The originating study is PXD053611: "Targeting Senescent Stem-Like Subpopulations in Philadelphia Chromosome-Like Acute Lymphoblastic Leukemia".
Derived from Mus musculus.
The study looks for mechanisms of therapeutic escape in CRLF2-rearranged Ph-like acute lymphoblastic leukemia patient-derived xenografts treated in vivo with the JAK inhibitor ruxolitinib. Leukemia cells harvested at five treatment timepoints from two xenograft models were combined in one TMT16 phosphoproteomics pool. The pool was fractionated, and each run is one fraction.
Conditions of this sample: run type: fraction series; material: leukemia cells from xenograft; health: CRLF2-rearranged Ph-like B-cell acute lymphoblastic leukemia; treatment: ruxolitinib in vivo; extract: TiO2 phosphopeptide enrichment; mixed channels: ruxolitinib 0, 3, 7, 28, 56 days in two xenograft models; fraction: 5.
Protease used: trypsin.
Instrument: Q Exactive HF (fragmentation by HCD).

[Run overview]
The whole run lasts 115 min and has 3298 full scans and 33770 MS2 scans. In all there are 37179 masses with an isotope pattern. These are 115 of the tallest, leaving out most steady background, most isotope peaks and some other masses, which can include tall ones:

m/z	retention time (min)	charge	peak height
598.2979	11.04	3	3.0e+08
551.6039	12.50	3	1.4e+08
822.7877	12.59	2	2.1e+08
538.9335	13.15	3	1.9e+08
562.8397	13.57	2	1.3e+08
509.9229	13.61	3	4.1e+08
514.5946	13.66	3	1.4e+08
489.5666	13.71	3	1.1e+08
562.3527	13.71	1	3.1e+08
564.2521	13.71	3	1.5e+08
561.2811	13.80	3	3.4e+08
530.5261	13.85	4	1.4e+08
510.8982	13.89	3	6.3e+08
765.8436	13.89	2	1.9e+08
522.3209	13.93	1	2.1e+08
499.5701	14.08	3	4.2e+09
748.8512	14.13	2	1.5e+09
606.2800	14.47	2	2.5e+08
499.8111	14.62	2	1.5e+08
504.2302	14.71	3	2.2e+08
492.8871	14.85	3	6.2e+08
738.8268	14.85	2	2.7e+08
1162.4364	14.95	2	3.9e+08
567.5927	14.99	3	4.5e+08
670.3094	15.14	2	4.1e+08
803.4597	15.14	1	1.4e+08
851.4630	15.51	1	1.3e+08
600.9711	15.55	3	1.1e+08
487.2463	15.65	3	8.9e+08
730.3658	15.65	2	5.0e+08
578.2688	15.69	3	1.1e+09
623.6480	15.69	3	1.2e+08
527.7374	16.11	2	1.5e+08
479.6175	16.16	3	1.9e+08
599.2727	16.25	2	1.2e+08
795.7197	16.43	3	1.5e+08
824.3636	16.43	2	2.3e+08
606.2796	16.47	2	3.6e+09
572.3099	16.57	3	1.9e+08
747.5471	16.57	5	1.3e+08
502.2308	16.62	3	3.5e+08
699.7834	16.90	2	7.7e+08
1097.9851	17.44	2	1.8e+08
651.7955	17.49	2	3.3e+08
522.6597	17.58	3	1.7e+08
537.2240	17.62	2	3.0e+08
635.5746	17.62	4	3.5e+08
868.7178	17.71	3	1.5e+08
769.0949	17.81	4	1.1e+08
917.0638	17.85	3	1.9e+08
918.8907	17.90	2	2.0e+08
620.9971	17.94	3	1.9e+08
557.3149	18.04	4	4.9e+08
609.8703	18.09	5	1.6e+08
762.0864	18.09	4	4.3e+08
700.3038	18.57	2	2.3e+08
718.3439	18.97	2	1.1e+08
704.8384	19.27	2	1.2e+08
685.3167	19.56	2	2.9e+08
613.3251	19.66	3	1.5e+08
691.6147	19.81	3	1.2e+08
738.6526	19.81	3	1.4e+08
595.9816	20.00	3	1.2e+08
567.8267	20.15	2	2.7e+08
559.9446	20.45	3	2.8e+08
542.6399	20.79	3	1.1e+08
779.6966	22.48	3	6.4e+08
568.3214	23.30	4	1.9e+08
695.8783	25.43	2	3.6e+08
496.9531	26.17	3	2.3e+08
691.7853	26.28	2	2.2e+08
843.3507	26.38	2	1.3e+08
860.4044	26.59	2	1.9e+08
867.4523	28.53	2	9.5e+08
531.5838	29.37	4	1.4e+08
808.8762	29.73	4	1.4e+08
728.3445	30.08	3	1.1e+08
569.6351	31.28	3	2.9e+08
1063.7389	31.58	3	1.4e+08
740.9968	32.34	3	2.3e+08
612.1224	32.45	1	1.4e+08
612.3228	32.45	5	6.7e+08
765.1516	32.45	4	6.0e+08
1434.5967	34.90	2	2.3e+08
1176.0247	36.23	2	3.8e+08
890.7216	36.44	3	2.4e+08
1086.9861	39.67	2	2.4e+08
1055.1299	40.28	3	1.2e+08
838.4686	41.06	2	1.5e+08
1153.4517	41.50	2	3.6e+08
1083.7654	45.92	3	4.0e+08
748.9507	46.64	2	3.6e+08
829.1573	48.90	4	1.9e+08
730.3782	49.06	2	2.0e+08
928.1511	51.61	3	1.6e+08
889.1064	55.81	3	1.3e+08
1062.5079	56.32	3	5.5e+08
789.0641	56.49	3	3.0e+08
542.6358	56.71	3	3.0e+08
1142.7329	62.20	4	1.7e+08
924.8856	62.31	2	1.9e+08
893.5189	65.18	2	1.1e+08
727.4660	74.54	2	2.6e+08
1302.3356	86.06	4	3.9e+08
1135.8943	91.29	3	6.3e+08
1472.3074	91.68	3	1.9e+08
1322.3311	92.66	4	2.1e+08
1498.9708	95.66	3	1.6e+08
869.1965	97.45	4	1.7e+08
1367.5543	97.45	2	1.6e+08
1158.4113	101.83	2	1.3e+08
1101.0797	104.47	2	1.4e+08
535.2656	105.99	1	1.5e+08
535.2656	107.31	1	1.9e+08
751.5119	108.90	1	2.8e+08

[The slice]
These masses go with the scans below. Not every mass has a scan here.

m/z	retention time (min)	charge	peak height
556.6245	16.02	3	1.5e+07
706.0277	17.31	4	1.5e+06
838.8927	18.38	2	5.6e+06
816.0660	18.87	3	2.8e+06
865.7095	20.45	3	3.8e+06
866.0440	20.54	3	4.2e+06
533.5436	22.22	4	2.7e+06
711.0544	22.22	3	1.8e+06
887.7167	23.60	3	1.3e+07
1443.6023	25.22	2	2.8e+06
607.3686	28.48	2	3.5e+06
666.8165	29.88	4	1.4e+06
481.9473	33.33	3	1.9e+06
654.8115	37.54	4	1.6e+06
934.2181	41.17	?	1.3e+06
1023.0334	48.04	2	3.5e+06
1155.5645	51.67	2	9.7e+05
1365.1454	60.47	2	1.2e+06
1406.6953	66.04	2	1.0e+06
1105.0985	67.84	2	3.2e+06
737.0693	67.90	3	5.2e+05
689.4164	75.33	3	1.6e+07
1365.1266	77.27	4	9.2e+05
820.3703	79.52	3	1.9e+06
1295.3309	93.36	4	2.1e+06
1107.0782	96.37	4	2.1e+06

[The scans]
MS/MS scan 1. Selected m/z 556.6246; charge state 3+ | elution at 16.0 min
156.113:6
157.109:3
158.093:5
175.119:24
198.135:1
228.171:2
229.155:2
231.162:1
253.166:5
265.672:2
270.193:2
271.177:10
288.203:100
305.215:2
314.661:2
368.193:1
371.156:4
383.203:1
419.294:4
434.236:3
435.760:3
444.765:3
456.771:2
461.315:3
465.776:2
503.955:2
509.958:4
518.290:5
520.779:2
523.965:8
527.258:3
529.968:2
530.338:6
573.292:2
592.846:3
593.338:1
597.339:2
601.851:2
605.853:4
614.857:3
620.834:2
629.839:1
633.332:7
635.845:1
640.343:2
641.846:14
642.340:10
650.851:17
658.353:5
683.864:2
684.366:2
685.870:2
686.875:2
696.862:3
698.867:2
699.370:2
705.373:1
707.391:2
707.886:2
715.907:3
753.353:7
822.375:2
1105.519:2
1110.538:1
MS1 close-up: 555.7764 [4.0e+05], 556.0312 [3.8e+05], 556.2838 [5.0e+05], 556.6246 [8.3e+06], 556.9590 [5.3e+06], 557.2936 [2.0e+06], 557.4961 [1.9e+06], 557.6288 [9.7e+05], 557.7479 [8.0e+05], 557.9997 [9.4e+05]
Top hit: [TMTpro]-RS[Phospho]PERPTGDLR
Posterior probability: 99%
Lower-ranked matches: none
Explained peaks:
157.109,y1-H2O
158.093,y1-NH3
175.119,y1
231.162,b1^2+
265.672,b2-H3PO4^2+
270.193,y2-H2O
271.177,y2-NH3
288.203,y2
305.215,intact tag
314.661,b2^2+
371.156,internal PTGD
383.203,internal PER
456.771,b5-H3PO4^2+
461.315,b1
520.779,y9^2+
523.965,precursor-H3PO4^3+
530.338,b2-H3PO4
640.343,y6-H2O
641.846,b9-H3PO4^2+
658.353,y6

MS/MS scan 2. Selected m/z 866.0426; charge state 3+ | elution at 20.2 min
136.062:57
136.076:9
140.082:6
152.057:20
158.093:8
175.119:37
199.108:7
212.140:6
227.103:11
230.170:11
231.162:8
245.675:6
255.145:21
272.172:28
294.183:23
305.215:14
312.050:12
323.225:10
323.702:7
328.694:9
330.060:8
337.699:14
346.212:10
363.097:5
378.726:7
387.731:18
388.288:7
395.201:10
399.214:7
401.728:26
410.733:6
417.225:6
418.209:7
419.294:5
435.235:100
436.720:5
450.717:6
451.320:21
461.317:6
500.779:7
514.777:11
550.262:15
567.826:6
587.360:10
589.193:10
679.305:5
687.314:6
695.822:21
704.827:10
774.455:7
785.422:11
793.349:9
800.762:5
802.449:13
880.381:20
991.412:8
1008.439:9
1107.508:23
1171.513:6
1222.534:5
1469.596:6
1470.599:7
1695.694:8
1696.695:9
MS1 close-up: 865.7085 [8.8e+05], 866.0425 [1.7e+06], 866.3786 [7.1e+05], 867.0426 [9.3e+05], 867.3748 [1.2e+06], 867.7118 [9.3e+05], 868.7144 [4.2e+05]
Top hit: [TMTpro]-RGS[Phospho]SQPESC[Carbamidomethyl]DVQSNEDYPR isolated at M+1
Posterior probability: 95%
Lower-ranked matches: none
Explained peaks:
136.076,immonium Y
158.093,y1-NH3
175.119,y1
199.108,internal PE-CO
227.103,internal PE
231.162,b1^2+
255.145,y2-NH3
272.172,y2
294.183,b3-H3PO4^2+
305.215,intact tag
337.699,b4-H3PO4^2+
363.097,internal SC[Carbamidomethyl]D
401.728,b5-H3PO4^2+
417.225,y3-H2O
418.209,y3-NH3
435.235,y3
450.717,b5^2+
461.317,b1
514.777,b7-H3PO4^2+
550.262,y4
587.360,b3-H3PO4
589.193,internal PESC[Carbamidomethyl]D
679.305,y5
695.822,b10-H3PO4^2+
793.349,y6
802.449,b5-H3PO4
880.381,y7
991.412,y8-NH3
1008.439,y8
1107.508,y9
1222.534,y10
1469.596,y12
1470.599,b10-H2O
1695.694,y14
1696.695,y14 isotope

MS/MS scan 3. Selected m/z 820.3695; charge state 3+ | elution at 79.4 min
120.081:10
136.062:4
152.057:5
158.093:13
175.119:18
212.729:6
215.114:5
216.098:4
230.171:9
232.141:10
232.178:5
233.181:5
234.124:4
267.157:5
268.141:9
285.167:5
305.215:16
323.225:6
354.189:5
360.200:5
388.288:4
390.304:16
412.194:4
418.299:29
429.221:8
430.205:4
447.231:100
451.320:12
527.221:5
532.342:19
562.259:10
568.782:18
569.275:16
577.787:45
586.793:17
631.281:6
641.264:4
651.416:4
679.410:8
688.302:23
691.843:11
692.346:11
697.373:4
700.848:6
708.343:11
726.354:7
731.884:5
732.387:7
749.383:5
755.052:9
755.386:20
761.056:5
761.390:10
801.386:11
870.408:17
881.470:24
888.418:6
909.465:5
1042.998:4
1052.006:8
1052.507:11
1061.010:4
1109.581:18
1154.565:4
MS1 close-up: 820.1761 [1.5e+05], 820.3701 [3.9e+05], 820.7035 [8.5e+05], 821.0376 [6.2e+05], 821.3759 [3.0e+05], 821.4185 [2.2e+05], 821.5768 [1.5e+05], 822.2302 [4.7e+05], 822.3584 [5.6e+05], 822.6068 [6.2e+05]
Top hit: [TMTpro]-INFS[Phospho]DLDQRSIGS[Phospho]DSQGR
Posterior probability: 50%
Lower-ranked matches: [TMTpro]-INFSDLDQRS[Phospho]IGS[Phospho]DSQGR, 45%
Explained peaks (top candidate):
120.081,immonium F
158.093,y1-NH3
175.119,y1
215.114,y2-NH3
216.098,internal SQ
232.141,y2
285.167,internal QR
305.215,intact tag
360.200,y3
390.304,a1
418.299,b1
429.221,y4-H2O
430.205,y4-NH3
447.231,y4
532.342,b2
562.259,y5
586.793,y11-H3PO4^2+
631.281,y6-H3PO4
651.416,a3
679.410,b3
688.302,y7-H3PO4
700.848,y13-H3PO4^2+
731.884,b10-H3PO4^2+
732.387,b10-H3PO4^2+ isotope
801.386,y8-H3PO4
888.418,y9-H3PO4

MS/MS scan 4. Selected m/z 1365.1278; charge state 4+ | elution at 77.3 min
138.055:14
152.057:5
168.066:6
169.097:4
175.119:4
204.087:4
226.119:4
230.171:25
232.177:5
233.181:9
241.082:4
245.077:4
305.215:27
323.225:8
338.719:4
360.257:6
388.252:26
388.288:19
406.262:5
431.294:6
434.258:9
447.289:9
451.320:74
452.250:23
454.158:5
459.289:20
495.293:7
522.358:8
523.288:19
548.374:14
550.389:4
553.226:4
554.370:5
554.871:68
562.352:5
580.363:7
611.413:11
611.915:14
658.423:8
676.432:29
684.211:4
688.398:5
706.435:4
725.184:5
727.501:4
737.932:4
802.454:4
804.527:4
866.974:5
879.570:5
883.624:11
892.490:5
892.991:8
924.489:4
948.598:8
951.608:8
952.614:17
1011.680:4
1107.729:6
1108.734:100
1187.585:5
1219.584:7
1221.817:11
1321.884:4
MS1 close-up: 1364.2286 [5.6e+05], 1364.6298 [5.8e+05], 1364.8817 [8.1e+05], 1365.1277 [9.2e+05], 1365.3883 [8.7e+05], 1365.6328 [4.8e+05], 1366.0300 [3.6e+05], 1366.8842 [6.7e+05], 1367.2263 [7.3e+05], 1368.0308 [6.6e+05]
Top hit: [TMTpro]-M[Oxidation]APPPK[TMTpro]EVEEDSEDEEMS[Phospho]EDEDDS[Phospho]SGEEEVVIPQK[TMTpro]K[TMTpro] isolated at M+2
Posterior probability: 20%
Lower-ranked matches: [TMTpro]-M[Oxidation]APPPK[TMTpro]EVEEDSEDEEMS[Phospho]EDEDDSS[Phospho]GEEEVVIPQK[TMTpro]K[TMTpro] isolated at M+2, 15%; [TMTpro]-M[Oxidation]APPPK[TMTpro]EVEEDSEDEEMSEDEDDS[Phospho]S[Phospho]GEEEVVIPQK[TMTpro]K[TMTpro] isolated at M+2, 15%; [TMTpro]-M[Oxidation]APPPK[TMTpro]EVEEDS[Phospho]EDEEMS[Phospho]EDEDDSSGEEEVVIPQK[TMTpro]K[TMTpro] isolated at M+2, 15%; another sequence or form, 35%
Explained peaks (top candidate):
169.097,internal AP
226.119,internal PQ
245.077,internal ED
305.215,intact tag
451.320,y1
452.250,b1
459.289,b2-CH4SO
495.293,a2
523.288,b2
554.871,y4^2+
562.352,internal K[TMTpro]E
611.413,y5^2+
611.915,y5^2+ isotope
658.423,internal PQK[TMTpro]
688.398,b7^2+
737.932,b8^2+
802.454,b9^2+
866.974,b10^2+
883.624,y2
924.489,b11^2+
1011.680,y3
1108.734,y4
1221.817,y5

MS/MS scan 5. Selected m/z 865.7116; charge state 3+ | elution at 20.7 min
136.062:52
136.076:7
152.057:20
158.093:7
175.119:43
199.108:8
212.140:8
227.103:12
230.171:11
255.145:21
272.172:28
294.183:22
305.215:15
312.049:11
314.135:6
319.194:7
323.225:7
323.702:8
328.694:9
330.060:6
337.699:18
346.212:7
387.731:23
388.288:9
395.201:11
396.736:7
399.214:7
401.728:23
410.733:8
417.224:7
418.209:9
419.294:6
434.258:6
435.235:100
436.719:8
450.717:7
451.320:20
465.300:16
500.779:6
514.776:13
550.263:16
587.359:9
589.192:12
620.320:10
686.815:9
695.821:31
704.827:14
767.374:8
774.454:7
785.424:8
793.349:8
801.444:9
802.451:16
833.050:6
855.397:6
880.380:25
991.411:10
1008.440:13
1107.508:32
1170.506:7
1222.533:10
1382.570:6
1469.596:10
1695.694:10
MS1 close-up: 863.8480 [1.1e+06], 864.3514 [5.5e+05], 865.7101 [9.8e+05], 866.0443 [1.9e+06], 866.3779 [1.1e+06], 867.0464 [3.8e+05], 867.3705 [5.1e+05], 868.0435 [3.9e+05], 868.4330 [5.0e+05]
Top hit: [TMTpro]-RGS[Phospho]SQPESC[Carbamidomethyl]DVQSNEDYPR
Posterior probability: 95%
Lower-ranked matches: none
Explained peaks:
136.076,immonium Y
158.093,y1-NH3
175.119,y1
199.108,internal PE-CO
227.103,internal PE
255.145,y2-NH3
272.172,y2
294.183,b3-H3PO4^2+
305.215,intact tag
314.135,internal PES
337.699,b4-H3PO4^2+
401.728,b5-H3PO4^2+
417.224,y3-H2O
418.209,y3-NH3
435.235,y3
450.717,b5^2+
514.776,b7-H3PO4^2+
550.263,y4
587.359,b3-H3PO4
589.192,internal PESC[Carbamidomethyl]D
695.821,b10-H3PO4^2+
793.349,y6
802.451,b5-H3PO4
833.050,precursor-H3PO4^3+
880.380,y7
991.411,y8-NH3
1008.440,y8
1107.508,y9
1222.533,y10
1382.570,y11
1469.596,y12
1695.694,y14

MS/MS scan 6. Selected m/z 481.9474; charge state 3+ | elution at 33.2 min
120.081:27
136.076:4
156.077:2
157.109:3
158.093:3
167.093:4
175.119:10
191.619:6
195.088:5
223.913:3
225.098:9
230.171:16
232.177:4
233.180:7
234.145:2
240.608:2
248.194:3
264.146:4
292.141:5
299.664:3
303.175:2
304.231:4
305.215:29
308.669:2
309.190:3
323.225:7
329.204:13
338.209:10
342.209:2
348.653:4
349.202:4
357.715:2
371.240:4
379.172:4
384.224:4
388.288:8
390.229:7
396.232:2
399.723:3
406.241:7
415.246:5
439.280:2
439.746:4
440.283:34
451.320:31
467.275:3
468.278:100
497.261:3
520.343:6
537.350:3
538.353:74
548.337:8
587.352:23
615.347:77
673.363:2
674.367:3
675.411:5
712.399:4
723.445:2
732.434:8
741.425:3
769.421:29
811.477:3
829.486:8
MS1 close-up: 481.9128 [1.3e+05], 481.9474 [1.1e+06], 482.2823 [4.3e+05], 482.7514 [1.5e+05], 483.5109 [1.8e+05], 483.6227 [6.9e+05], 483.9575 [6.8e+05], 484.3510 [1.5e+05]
Top hit: [TMTpro]-YFPGHSK[TMTpro]
Posterior probability: 99%
Lower-ranked matches: none
Explained peaks:
120.081,immonium F
136.076,immonium Y
167.093,internal GH-CO
195.088,internal GH
225.098,internal HS
292.141,internal PGH
305.215,intact tag
329.204,y3-H2O^2+
338.209,y3^2+
357.715,y4-H2O^2+
379.172,internal PGHS
406.241,y5-H2O^2+
415.246,y5^2+
440.283,a1
451.320,y1
468.278,b1
497.261,b6^2+
520.343,y2-H2O
538.353,y2
587.352,a2
615.347,b2
675.411,y3
712.399,b3
732.434,y4
741.425,a4
769.421,b4
811.477,y5-H2O
829.486,y5

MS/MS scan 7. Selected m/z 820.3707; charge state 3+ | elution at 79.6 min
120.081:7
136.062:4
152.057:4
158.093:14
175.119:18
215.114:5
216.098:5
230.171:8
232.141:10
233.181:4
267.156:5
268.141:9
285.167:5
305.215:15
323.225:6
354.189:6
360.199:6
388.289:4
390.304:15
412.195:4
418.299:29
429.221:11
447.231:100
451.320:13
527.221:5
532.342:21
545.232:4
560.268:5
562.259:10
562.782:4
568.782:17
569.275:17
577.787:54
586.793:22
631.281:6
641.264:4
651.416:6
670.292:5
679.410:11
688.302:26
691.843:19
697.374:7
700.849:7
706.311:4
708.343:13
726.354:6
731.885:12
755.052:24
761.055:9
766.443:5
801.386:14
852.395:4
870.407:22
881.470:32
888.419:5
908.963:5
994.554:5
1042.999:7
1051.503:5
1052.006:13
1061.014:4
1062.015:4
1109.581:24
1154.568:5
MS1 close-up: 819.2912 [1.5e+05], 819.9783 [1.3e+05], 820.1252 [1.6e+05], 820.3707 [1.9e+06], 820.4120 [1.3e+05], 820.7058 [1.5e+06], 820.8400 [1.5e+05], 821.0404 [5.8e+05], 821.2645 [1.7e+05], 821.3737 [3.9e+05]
Top hit: [TMTpro]-INFSDLDQRS[Phospho]IGS[Phospho]DSQGR
Posterior probability: 99%
Lower-ranked matches: none
Explained peaks:
120.081,immonium F
158.093,y1-NH3
175.119,y1
215.114,y2-NH3
216.098,internal SQ
232.141,y2
285.167,internal QR
305.215,intact tag
360.199,y3
390.304,a1
418.299,b1
429.221,y4-H2O
447.231,y4
532.342,b2
545.232,y5-NH3
562.259,y5
631.281,y6-H3PO4
651.416,a3
679.410,b3
688.302,y7-H3PO4
697.374,b9^2+
731.885,b10-H3PO4^2+
766.443,b4
801.386,y8-H3PO4
881.470,b5
994.554,b6
1109.581,b7

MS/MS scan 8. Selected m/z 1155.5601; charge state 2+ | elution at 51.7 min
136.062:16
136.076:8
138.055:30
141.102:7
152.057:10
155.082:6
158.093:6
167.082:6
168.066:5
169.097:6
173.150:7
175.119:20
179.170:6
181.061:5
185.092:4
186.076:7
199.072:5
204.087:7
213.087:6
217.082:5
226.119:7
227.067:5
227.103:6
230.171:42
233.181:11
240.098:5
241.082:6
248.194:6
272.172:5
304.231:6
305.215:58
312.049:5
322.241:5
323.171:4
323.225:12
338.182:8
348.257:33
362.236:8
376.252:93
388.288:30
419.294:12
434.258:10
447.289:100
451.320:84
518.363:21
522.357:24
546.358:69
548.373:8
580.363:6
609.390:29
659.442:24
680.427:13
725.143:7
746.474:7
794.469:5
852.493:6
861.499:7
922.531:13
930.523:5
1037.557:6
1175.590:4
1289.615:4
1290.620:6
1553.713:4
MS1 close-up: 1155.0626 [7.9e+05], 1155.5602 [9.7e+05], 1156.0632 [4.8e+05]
Top hit: [TMTpro]-AAVLSDS[Phospho]EDDAGNASAK[TMTpro] isolated at M+1
Posterior probability: 98%
Lower-ranked matches: none
Explained peaks:
305.215,intact tag
348.257,a1
376.252,b1
419.294,a2
447.289,b2
451.320,y1
518.363,a3
522.357,y2
546.358,b3
609.390,y3
659.442,b4
680.427,y4
746.474,b5
794.469,y5
861.499,b6
922.531,y7
930.523,b7-H3PO4
1037.557,y8
1289.615,b10-H3PO4
1290.620,b10-H3PO4 isotope

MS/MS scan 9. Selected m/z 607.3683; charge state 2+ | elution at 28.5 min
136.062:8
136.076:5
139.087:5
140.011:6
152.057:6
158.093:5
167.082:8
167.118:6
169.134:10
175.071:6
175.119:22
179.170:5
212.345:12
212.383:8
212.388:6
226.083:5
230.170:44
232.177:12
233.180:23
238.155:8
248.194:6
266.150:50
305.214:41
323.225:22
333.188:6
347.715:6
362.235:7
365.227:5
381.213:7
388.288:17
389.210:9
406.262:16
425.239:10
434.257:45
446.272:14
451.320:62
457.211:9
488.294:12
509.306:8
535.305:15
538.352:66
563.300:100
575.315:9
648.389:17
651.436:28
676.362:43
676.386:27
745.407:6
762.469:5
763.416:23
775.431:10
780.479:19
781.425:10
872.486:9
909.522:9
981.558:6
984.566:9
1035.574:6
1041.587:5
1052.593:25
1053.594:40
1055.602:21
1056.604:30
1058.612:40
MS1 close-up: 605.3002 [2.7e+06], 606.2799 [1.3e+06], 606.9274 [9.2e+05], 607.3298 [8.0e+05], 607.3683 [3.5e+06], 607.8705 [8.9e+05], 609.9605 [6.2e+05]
Top hit: [TMTpro]-EEILHLR
Posterior probability: 30%
Lower-ranked matches: another sequence or form, 70%
Explained peaks:
158.093,y1-NH3
175.119,y1
305.214,intact tag
406.262,a1
434.257,b1
535.305,a2
538.352,y4
563.300,b2
648.389,a3
651.436,y5
676.386,b3
762.469,y6-H2O
780.479,y6

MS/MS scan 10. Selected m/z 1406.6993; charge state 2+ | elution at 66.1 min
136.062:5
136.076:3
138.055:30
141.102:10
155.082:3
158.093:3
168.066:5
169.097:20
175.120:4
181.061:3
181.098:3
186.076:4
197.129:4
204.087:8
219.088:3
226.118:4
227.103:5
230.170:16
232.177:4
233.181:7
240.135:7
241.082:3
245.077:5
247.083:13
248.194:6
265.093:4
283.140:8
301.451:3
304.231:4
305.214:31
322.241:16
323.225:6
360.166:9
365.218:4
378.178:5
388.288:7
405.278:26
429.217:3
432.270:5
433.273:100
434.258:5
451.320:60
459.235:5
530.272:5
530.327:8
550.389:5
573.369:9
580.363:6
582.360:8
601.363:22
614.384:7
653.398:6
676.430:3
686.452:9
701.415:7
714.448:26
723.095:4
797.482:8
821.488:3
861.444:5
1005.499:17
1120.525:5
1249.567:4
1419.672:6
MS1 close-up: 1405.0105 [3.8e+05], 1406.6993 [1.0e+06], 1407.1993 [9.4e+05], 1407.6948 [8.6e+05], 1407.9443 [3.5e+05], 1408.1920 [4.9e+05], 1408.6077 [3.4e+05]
Top hit: [TMTpro]-QPAIM[Oxidation]PGQSYGLEDGSC[Carbamidomethyl]SYK[TMTpro]
Posterior probability: 98%
Lower-ranked matches: none
Explained peaks:
136.076,immonium Y
141.102,internal PA-CO
155.082,internal PG
169.097,internal PA
245.077,internal ED
283.140,internal PGQ
305.214,intact tag
405.278,a1
429.217,internal PAIM[Oxidation]
433.273,b1
451.320,y1
530.327,b2
573.369,a3
601.363,b3
614.384,y2
686.452,a4
701.415,y3
714.448,b4
797.482,b5-CH4SO
861.444,y4
1005.499,y6
1120.525,y7
1249.567,y8
1419.672,y10

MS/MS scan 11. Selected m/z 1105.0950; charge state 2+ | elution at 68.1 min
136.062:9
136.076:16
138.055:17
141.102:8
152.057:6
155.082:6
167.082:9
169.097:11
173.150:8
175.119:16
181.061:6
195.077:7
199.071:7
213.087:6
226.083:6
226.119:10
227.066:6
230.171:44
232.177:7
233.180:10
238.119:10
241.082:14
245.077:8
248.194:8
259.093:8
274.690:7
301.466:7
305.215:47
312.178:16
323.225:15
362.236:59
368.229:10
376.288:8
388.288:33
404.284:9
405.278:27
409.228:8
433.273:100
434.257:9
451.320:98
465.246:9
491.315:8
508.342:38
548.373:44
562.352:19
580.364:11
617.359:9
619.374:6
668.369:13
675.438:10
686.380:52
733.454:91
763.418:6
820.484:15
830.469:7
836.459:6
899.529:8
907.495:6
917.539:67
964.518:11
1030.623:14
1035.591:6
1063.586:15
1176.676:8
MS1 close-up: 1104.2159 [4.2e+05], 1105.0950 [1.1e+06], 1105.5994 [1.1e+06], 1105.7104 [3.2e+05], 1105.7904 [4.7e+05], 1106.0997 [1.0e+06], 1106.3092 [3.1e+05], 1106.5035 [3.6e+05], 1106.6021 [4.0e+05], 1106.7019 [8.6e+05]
Top hit: [TMTpro]-GAPSS[Phospho]PAAGVLPSPQGK[TMTpro]
Posterior probability: 98%
Lower-ranked matches: none
Explained peaks:
141.102,internal AP-CO
169.097,internal AP
226.119,internal PQ
305.215,intact tag
362.236,b1
405.278,a2
433.273,b2
451.320,y1
491.315,y2-NH3
508.342,y2
617.359,b4
619.374,y3-NH3
686.380,b5-H3PO4
733.454,y4
820.484,y5
899.529,y6-H2O
917.539,y6
1030.623,y7

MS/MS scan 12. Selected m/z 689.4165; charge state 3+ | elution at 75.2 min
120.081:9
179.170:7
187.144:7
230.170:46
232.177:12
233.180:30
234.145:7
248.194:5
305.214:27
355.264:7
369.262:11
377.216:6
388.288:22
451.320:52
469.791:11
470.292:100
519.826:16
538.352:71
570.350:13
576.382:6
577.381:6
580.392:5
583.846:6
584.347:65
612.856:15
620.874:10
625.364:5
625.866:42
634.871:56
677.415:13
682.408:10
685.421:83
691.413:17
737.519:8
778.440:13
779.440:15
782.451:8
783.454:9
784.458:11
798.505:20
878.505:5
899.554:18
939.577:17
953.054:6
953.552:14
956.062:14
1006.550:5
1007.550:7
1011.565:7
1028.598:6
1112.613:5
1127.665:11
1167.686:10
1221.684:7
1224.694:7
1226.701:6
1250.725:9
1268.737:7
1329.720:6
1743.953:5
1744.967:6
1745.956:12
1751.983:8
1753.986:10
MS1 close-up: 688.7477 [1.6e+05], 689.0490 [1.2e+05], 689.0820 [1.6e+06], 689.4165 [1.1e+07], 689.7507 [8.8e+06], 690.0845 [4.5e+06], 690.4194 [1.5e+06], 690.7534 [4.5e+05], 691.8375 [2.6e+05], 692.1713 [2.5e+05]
Top hit: [TMTpro]-K[TMTpro]SDVETIFSK[TMTpro]
Posterior probability: 99%
Lower-ranked matches: none
Explained peaks:
120.081,immonium F
305.214,intact tag
369.262,b1^2+
451.320,y1
470.292,b3^2+
519.826,b4^2+
538.352,y2
584.347,b5^2+
625.866,b6-H2O^2+
634.871,b6^2+
682.408,b7-H2O^2+
685.421,y3
691.413,b7^2+
737.519,b1
798.505,y4
899.554,y5
939.577,b3
1011.565,y6-NH3
1028.598,y6
1127.665,y7
1167.686,b5
1250.725,b6-H2O
1268.737,b6
1329.720,y9

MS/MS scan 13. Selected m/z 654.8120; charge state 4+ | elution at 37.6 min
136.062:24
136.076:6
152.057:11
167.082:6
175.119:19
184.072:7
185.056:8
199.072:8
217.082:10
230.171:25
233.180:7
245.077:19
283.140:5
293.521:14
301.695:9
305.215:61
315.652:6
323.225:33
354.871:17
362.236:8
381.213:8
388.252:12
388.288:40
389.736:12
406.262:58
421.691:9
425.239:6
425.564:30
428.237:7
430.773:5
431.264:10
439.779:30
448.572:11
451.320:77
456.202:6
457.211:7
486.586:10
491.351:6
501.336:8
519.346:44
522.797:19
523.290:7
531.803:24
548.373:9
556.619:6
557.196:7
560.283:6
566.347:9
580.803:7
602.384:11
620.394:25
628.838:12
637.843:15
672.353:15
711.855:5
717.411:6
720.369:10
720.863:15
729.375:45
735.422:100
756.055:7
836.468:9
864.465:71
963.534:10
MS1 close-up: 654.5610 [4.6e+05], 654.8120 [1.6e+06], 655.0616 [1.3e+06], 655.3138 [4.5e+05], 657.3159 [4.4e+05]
Top hit: [TMTpro]-TLTDEVNS[Phospho]PDS[Phospho]DRRDK[TMTpro]
Posterior probability: 99%
Lower-ranked matches: none
Explained peaks:
199.072,internal TD-H2O
217.082,internal TD
245.077,internal DE
293.521,y4^3+
305.215,intact tag
406.262,b1
428.237,internal DRR
430.773,y4-H2O^2+
431.264,y4-NH3^2+
439.779,y4^2+
451.320,y1
491.351,a2
501.336,b2-H2O
519.346,b2
531.803,y6-H3PO4^2+
566.347,y2
602.384,b3-H2O
620.394,b3
637.843,y8-H3PO4^2+
717.411,b4-H2O
735.422,b4
836.468,a5
864.465,b5
963.534,b6

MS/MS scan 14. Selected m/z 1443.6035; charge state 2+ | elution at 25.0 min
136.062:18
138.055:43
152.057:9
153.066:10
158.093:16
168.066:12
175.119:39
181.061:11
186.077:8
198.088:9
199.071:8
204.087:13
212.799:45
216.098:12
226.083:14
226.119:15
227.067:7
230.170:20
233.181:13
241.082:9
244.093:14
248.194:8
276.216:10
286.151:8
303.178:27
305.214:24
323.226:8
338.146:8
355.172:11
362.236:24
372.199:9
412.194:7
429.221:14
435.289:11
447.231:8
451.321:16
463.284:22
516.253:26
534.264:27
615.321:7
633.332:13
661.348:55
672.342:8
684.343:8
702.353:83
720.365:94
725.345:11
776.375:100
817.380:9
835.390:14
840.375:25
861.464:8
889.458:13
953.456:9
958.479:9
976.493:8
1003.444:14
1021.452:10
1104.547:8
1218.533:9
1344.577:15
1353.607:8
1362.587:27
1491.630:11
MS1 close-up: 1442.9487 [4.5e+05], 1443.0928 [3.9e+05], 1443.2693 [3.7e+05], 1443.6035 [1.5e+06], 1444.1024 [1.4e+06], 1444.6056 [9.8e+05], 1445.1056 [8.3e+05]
Top hit: [TMTpro]-GTMDDIS[Phospho]Q[Deamidated]EEGSSQGEESVSGSQR isolated at M+1
Posterior probability: 40%
Lower-ranked matches: [TMTpro]-GTMDDIS[Phospho]QEEGSSQ[Deamidated]GEESVSGSQR isolated at M+1, 30%; [TMTpro]-GTMDDIS[Phospho]QEEGSSQGEESVSGSQR isolated at M+2, 10%; another sequence or form, 20%
Explained peaks (top candidate):
158.093,y1-NH3
175.119,y1
286.151,y2-NH3
303.178,y2
305.214,intact tag
362.236,b1
372.199,y3-H2O
429.221,y4-H2O
435.289,a2
447.231,y4
463.284,b2
516.253,y5-H2O
534.264,y5
615.321,y6-H2O
633.332,y6
702.353,y7-H2O
720.365,y7

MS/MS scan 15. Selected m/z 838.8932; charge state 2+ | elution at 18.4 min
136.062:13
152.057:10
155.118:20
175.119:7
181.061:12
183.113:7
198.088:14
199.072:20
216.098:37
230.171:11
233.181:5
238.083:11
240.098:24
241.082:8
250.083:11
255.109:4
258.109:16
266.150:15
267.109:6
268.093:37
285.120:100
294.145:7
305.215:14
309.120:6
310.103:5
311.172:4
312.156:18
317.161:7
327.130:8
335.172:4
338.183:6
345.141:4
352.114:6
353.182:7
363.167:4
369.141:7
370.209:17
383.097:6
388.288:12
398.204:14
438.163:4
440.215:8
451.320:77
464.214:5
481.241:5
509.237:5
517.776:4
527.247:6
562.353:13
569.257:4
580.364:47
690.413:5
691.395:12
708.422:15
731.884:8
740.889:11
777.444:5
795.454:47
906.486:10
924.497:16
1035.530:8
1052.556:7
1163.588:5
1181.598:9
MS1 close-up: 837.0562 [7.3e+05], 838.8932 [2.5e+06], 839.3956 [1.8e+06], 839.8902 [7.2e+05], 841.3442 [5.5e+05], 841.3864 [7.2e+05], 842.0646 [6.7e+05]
Top hit: no peptide assigned

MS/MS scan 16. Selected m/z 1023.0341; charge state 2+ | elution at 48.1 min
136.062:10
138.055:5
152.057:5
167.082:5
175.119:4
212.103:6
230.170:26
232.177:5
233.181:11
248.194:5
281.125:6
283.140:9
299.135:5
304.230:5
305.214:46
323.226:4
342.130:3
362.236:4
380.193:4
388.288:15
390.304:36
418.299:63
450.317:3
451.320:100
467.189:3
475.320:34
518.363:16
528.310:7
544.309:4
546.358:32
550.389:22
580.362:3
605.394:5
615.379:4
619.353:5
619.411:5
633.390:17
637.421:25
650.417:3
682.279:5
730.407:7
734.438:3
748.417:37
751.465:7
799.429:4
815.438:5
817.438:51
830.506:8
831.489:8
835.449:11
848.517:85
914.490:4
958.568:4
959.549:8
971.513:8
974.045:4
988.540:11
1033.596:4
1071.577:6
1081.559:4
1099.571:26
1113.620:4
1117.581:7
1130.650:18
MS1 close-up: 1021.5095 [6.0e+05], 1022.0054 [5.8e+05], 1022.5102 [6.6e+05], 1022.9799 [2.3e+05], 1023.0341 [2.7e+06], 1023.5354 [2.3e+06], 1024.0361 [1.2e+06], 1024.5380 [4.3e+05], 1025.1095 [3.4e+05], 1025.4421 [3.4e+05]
Top hit: [TMTpro]-LGAS[Phospho]N[Deamidated]SPGQPNSVK[TMTpro]
Posterior probability: 90%
Lower-ranked matches: none
Explained peaks:
212.103,internal PN
281.125,internal PNS-H2O
283.140,internal PGQ
299.135,internal PNS
305.214,intact tag
380.193,internal PGQP
390.304,a1
418.299,b1
451.320,y1
475.320,b2
518.363,a3
546.358,b3
550.389,y2
615.379,b4-H3PO4
619.411,y3-H2O
637.421,y3
730.407,b5-H3PO4
734.438,y4-NH3
751.465,y4
817.438,b6-H3PO4
830.506,y5-H2O
831.489,y5-NH3
848.517,y5
914.490,b7-H3PO4
958.568,y6-H2O
959.549,y6-NH3
971.513,b8-H3PO4
974.045,precursor-H3PO4^2+
1033.596,y7
1099.571,b9-H3PO4
1113.620,y8-NH3
1130.650,y8

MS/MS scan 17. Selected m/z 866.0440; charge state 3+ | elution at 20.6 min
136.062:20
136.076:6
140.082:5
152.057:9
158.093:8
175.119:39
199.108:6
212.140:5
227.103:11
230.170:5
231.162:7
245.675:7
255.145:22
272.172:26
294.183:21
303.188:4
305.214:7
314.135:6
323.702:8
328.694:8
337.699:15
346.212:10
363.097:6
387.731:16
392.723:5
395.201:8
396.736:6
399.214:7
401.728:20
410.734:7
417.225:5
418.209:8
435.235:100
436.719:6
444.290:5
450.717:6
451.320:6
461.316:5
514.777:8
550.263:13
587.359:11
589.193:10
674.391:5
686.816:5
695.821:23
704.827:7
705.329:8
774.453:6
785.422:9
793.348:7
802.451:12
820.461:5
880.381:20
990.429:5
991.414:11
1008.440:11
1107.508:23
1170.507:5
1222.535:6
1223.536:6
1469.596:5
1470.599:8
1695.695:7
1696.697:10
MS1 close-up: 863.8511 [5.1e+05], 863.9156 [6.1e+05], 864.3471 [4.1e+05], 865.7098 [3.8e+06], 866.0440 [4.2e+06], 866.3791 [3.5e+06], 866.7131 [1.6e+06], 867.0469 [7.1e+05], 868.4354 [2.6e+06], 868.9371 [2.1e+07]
Top hit: [TMTpro]-RGS[Phospho]SQPESC[Carbamidomethyl]DVQSNEDYPR isolated at M+1
Posterior probability: 80%
Lower-ranked matches: [TMTpro]-RGSS[Phospho]QPESC[Carbamidomethyl]DVQSNEDYPR isolated at M+1, 15%
Explained peaks (top candidate):
136.076,immonium Y
158.093,y1-NH3
175.119,y1
199.108,internal PE-CO
227.103,internal PE
231.162,b1^2+
255.145,y2-NH3
272.172,y2
294.183,b3-H3PO4^2+
305.214,intact tag
314.135,internal PES
337.699,b4-H3PO4^2+
363.097,internal SC[Carbamidomethyl]D
401.728,b5-H3PO4^2+
417.225,y3-H2O
418.209,y3-NH3
435.235,y3
450.717,b5^2+
461.316,b1
514.777,b7-H3PO4^2+
550.263,y4
587.359,b3-H3PO4
589.193,internal PESC[Carbamidomethyl]D
674.391,b4-H3PO4
695.821,b10-H3PO4^2+
793.348,y6
802.451,b5-H3PO4
880.381,y7
990.429,y8-H2O
991.414,y8-NH3
1008.440,y8
1107.508,y9
1222.535,y10
1223.536,y10 isotope
1469.596,y12
1470.599,b10-H2O
1695.695,y14
1696.697,y14 isotope

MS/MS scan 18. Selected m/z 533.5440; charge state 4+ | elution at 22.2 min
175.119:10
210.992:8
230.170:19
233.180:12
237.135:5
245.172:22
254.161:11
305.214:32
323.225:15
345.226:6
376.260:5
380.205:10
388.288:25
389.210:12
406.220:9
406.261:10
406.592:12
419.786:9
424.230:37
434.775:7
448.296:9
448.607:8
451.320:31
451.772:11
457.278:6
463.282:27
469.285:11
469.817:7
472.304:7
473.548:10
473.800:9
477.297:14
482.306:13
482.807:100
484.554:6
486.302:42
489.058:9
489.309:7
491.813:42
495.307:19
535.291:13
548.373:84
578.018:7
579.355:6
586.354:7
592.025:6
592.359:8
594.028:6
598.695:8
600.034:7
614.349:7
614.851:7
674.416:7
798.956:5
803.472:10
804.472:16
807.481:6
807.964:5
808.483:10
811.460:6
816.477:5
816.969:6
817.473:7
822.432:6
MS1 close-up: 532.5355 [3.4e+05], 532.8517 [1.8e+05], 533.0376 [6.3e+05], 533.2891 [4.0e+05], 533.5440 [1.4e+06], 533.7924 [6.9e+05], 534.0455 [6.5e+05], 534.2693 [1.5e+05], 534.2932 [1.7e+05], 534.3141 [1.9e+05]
Top hit: [TMTpro]-TK[TMTpro]GS[Phospho]PRTS[Phospho]PK[TMTpro]
Posterior probability: 85%
Lower-ranked matches: [TMTpro]-TK[TMTpro]GS[Phospho]PRT[Phospho]SPK[TMTpro], 10%
Explained peaks (top candidate):
305.214,intact tag
406.261,b1
419.786,b2^2+
448.296,b3^2+
451.320,y1
482.807,b4-H3PO4^2+
486.302,y6-H3PO4^2+
535.291,y6^2+
548.373,y2

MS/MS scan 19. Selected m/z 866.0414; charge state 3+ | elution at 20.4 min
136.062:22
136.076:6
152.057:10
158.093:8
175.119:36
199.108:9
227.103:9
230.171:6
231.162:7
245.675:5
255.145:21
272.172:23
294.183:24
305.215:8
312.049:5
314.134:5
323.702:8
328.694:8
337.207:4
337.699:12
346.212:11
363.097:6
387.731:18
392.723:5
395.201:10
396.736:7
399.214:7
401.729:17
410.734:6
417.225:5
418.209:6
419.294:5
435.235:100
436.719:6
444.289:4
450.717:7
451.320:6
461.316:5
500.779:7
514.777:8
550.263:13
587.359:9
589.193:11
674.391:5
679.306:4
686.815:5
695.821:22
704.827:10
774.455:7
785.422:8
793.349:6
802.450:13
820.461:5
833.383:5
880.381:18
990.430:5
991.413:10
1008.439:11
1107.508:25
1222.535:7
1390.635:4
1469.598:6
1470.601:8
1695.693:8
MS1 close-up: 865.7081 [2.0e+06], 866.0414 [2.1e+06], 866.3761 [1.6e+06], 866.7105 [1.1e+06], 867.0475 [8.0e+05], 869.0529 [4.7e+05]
Top hit: [TMTpro]-RGS[Phospho]SQPESC[Carbamidomethyl]DVQSNEDYPR isolated at M+1
Posterior probability: 98%
Lower-ranked matches: none
Explained peaks:
136.076,immonium Y
158.093,y1-NH3
175.119,y1
199.108,internal PE-CO
227.103,internal PE
231.162,b1^2+
255.145,y2-NH3
272.172,y2
294.183,b3-H3PO4^2+
305.215,intact tag
314.134,internal PES
337.699,b4-H3PO4^2+
363.097,internal SC[Carbamidomethyl]D
401.729,b5-H3PO4^2+
417.225,y3-H2O
418.209,y3-NH3
435.235,y3
450.717,b5^2+
461.316,b1
514.777,b7-H3PO4^2+
550.263,y4
587.359,b3-H3PO4
589.193,internal PESC[Carbamidomethyl]D
674.391,b4-H3PO4
679.306,y5
695.821,b10-H3PO4^2+
793.349,y6
802.450,b5-H3PO4
880.381,y7
990.430,y8-H2O
991.413,y8-NH3
1008.439,y8
1107.508,y9
1222.535,y10
1390.635,b10-H3PO4
1469.598,y12
1470.601,b10-H2O
1695.693,y14

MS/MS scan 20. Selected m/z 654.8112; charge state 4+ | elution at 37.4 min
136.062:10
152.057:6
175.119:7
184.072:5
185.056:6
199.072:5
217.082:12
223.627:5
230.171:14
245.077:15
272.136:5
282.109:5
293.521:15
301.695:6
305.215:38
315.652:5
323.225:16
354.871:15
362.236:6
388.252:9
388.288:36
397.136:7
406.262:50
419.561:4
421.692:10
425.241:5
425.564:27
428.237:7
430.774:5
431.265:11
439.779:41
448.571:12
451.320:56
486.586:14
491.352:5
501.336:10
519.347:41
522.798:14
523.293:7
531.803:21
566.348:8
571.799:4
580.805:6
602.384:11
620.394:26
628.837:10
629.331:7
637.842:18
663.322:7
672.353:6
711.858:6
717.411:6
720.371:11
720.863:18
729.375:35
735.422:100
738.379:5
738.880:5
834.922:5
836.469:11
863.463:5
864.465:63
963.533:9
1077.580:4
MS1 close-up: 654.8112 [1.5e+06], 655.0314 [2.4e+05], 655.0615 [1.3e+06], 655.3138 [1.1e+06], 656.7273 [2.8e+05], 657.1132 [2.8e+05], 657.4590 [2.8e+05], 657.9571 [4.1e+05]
Same precursor as scan 13 and at about the same time. Recurring here: scan 13's b3, b4, b5, b6, y1, y2, y4^2+ and y4^3+.
Top hit: [TMTpro]-TLTDEVNS[Phospho]PDS[Phospho]DRRDK[TMTpro]
Posterior probability: 99%
Lower-ranked matches: none
Explained peaks:
199.072,internal TD-H2O
217.082,internal TD
245.077,internal DE
272.136,internal DR
293.521,y4^3+
305.215,intact tag
406.262,b1
428.237,internal DRR
430.774,y4-H2O^2+
431.265,y4-NH3^2+
439.779,y4^2+
451.320,y1
491.352,a2
501.336,b2-H2O
519.347,b2
531.803,y6-H3PO4^2+
566.348,y2
602.384,b3-H2O
620.394,b3
637.842,y8-H3PO4^2+
717.411,b4-H2O
735.422,b4
836.469,a5
864.465,b5
963.533,b6
1077.580,b7

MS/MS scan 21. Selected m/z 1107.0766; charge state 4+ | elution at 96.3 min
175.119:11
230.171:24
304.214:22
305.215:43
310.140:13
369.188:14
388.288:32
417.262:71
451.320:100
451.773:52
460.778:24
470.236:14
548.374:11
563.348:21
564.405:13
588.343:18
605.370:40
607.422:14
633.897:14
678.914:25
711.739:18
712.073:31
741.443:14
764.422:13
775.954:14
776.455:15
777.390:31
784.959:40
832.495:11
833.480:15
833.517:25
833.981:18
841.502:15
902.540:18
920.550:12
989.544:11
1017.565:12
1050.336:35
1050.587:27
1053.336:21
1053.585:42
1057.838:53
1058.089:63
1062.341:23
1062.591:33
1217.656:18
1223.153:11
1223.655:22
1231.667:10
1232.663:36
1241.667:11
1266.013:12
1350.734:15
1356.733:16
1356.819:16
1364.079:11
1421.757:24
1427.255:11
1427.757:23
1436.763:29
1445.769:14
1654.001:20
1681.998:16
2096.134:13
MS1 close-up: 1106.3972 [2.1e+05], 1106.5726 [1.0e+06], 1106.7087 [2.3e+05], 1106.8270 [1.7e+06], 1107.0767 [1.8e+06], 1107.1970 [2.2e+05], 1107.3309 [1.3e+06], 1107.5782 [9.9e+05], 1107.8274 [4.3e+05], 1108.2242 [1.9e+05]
Top hit: [TMTpro]-GSRPPLILQSQSLPC[Carbamidomethyl]SS[Phospho]PRDVPPDILLDS[Phospho]PERK[TMTpro] isolated at M+2
Posterior probability: 65%
Lower-ranked matches: [TMTpro]-GSRPPLILQSQSLPC[Carbamidomethyl]S[Phospho]SPRDVPPDILLDS[Phospho]PERK[TMTpro] isolated at M+2, 15%; [TMTpro]-GSRPPLILQSQS[Phospho]LPC[Carbamidomethyl]SSPRDVPPDILLDS[Phospho]PERK[TMTpro] isolated at M+2, 5%
Explained peaks (top candidate):
304.214,y2^2+
305.215,intact tag
310.140,internal PPD
369.188,internal PRD
417.262,y4^2+
451.320,y1
451.773,y5-H3PO4^2+
588.343,b3-NH3
605.370,b3
607.422,y2
633.897,b9^2+
678.914,y9-H3PO4^2+
741.443,b11^2+
775.954,b12-H2O^2+
776.455,b12-H2O^2+ isotope
784.959,b12^2+
832.495,b13-H2O^2+
833.480,y12-H3PO4^2+
833.517,y4
833.981,y12-H3PO4^2+ isotope
841.502,b13^2+
902.540,y5-H3PO4
1017.565,y6-H3PO4
1356.819,y9-H3PO4
1654.001,a13
1681.998,b13

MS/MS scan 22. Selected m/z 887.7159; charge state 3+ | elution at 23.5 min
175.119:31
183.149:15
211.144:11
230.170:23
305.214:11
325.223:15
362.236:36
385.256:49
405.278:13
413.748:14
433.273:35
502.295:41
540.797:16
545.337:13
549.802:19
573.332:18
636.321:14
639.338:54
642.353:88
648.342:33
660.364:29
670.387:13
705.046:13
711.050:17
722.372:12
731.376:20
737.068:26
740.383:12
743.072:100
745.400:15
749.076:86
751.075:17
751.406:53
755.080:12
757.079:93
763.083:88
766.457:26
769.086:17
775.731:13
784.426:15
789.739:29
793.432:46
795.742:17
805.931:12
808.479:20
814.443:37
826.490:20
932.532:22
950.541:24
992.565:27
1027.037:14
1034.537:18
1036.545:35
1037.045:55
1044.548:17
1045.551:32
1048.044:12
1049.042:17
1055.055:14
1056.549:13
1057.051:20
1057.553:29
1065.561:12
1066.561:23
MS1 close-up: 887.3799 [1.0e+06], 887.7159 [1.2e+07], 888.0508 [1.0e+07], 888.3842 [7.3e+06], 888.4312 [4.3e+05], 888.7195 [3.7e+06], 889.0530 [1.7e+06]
Top hit: [TMTpro]-GAS[Phospho]AS[Phospho]PQGRQS[Phospho]PS[Phospho]PSTRPIR
Posterior probability: 35%
Lower-ranked matches: [TMTpro]-GAS[Phospho]ASPQGRQS[Phospho]PS[Phospho]PS[Phospho]TRPIR, 20%; [TMTpro]-GAS[Phospho]ASPQGRQS[Phospho]PS[Phospho]PST[Phospho]RPIR, 15%; another sequence or form, 30%
Explained peaks (top candidate):
175.119,y1
305.214,intact tag
362.236,b1
385.256,y3
405.278,a2
413.748,y7^2+
433.273,b2
502.295,b3-H3PO4
573.332,b4-H3PO4
808.479,y7-H2O
826.490,y7
992.565,y9-H3PO4

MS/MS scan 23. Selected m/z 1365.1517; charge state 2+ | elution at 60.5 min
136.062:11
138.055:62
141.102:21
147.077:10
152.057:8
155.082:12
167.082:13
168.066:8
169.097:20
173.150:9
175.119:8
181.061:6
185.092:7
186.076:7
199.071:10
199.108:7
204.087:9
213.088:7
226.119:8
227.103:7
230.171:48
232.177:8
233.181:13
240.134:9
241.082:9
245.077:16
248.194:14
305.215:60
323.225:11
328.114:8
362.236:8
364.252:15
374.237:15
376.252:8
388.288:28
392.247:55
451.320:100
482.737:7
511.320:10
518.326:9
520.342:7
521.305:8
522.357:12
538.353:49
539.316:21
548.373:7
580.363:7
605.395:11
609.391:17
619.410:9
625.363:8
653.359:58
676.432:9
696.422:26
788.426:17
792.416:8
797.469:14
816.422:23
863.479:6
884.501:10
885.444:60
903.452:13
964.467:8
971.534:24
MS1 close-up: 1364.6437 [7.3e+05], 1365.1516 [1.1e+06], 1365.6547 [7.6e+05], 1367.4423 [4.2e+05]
Top hit: [TMTpro]-SFNYSPS[Phospho]SSTSEVSSTSASK[TMTpro] isolated at M+1
Posterior probability: 30%
Lower-ranked matches: [TMTpro]-SFNYSPSS[Phospho]STSEVSSTSASK[TMTpro] isolated at M+1, 20%; [TMTpro]-SFNYSPSSSTS[Phospho]EVSSTSASK[TMTpro] isolated at M+1, 15%; [TMTpro]-SFNYSPSSS[Phospho]TSEVSSTSASK[TMTpro] isolated at M+1, 15%; another sequence or form, 20%
Explained peaks (top candidate):
167.082,internal SP-H2O
185.092,internal SP
305.215,intact tag
364.252,a1
392.247,b1
451.320,y1
511.320,a2
520.342,y2-H2O
521.305,b2-H2O
538.353,y2
539.316,b2
609.391,y3
625.363,a3
653.359,b3
696.422,y4
788.426,a4
797.469,y5
816.422,b4
884.501,y6
885.444,b5-H2O
903.452,b5
971.534,y7

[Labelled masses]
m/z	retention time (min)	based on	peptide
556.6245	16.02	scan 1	[TMTpro]-RS[Phospho]PERPTGDLR
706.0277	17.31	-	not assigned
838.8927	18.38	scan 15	not assigned
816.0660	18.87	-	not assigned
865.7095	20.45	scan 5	[TMTpro]-RGS[Phospho]SQPESC[Carbamidomethyl]DVQSNEDYPR
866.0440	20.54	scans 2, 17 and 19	[TMTpro]-RGS[Phospho]SQPESC[Carbamidomethyl]DVQSNEDYPR isolated at M+1
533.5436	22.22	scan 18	[TMTpro]-TK[TMTpro]GS[Phospho]PRTS[Phospho]PK[TMTpro] (site uncertain)
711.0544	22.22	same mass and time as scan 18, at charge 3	[TMTpro]-TK[TMTpro]GS[Phospho]PRTS[Phospho]PK[TMTpro] (site uncertain)
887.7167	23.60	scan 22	[TMTpro]-GAS[Phospho]AS[Phospho]PQGRQS[Phospho]PS[Phospho]PSTRPIR (only a guess)
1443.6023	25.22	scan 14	[TMTpro]-GTMDDIS[Phospho]Q[Deamidated]EEGSSQGEESVSGSQR isolated at M+1 (only a guess)
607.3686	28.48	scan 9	[TMTpro]-EEILHLR (only a guess)
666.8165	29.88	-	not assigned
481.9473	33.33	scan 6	[TMTpro]-YFPGHSK[TMTpro]
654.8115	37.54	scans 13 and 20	[TMTpro]-TLTDEVNS[Phospho]PDS[Phospho]DRRDK[TMTpro]
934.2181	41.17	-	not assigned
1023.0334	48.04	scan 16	[TMTpro]-LGAS[Phospho]N[Deamidated]SPGQPNSVK[TMTpro]
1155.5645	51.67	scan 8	[TMTpro]-AAVLSDS[Phospho]EDDAGNASAK[TMTpro] isolated at M+1
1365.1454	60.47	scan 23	[TMTpro]-SFNYSPS[Phospho]SSTSEVSSTSASK[TMTpro] isolated at M+1 (only a guess)
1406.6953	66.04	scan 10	[TMTpro]-QPAIM[Oxidation]PGQSYGLEDGSC[Carbamidomethyl]SYK[TMTpro]
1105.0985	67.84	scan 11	[TMTpro]-GAPSS[Phospho]PAAGVLPSPQGK[TMTpro]
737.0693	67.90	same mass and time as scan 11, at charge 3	[TMTpro]-GAPSS[Phospho]PAAGVLPSPQGK[TMTpro]
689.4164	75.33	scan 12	[TMTpro]-K[TMTpro]SDVETIFSK[TMTpro]
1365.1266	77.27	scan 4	[TMTpro]-M[Oxidation]APPPK[TMTpro]EVEEDSEDEEMS[Phospho]EDEDDS[Phospho]SGEEEVVIPQK[TMTpro]K[TMTpro] isolated at M+2 (only a guess)
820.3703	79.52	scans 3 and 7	[TMTpro]-INFSDLDQRS[Phospho]IGS[Phospho]DSQGR
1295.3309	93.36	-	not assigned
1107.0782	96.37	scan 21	[TMTpro]-GSRPPLILQSQSLPC[Carbamidomethyl]SS[Phospho]PRDVPPDILLDS[Phospho]PERK[TMTpro] isolated at M+2 (site uncertain)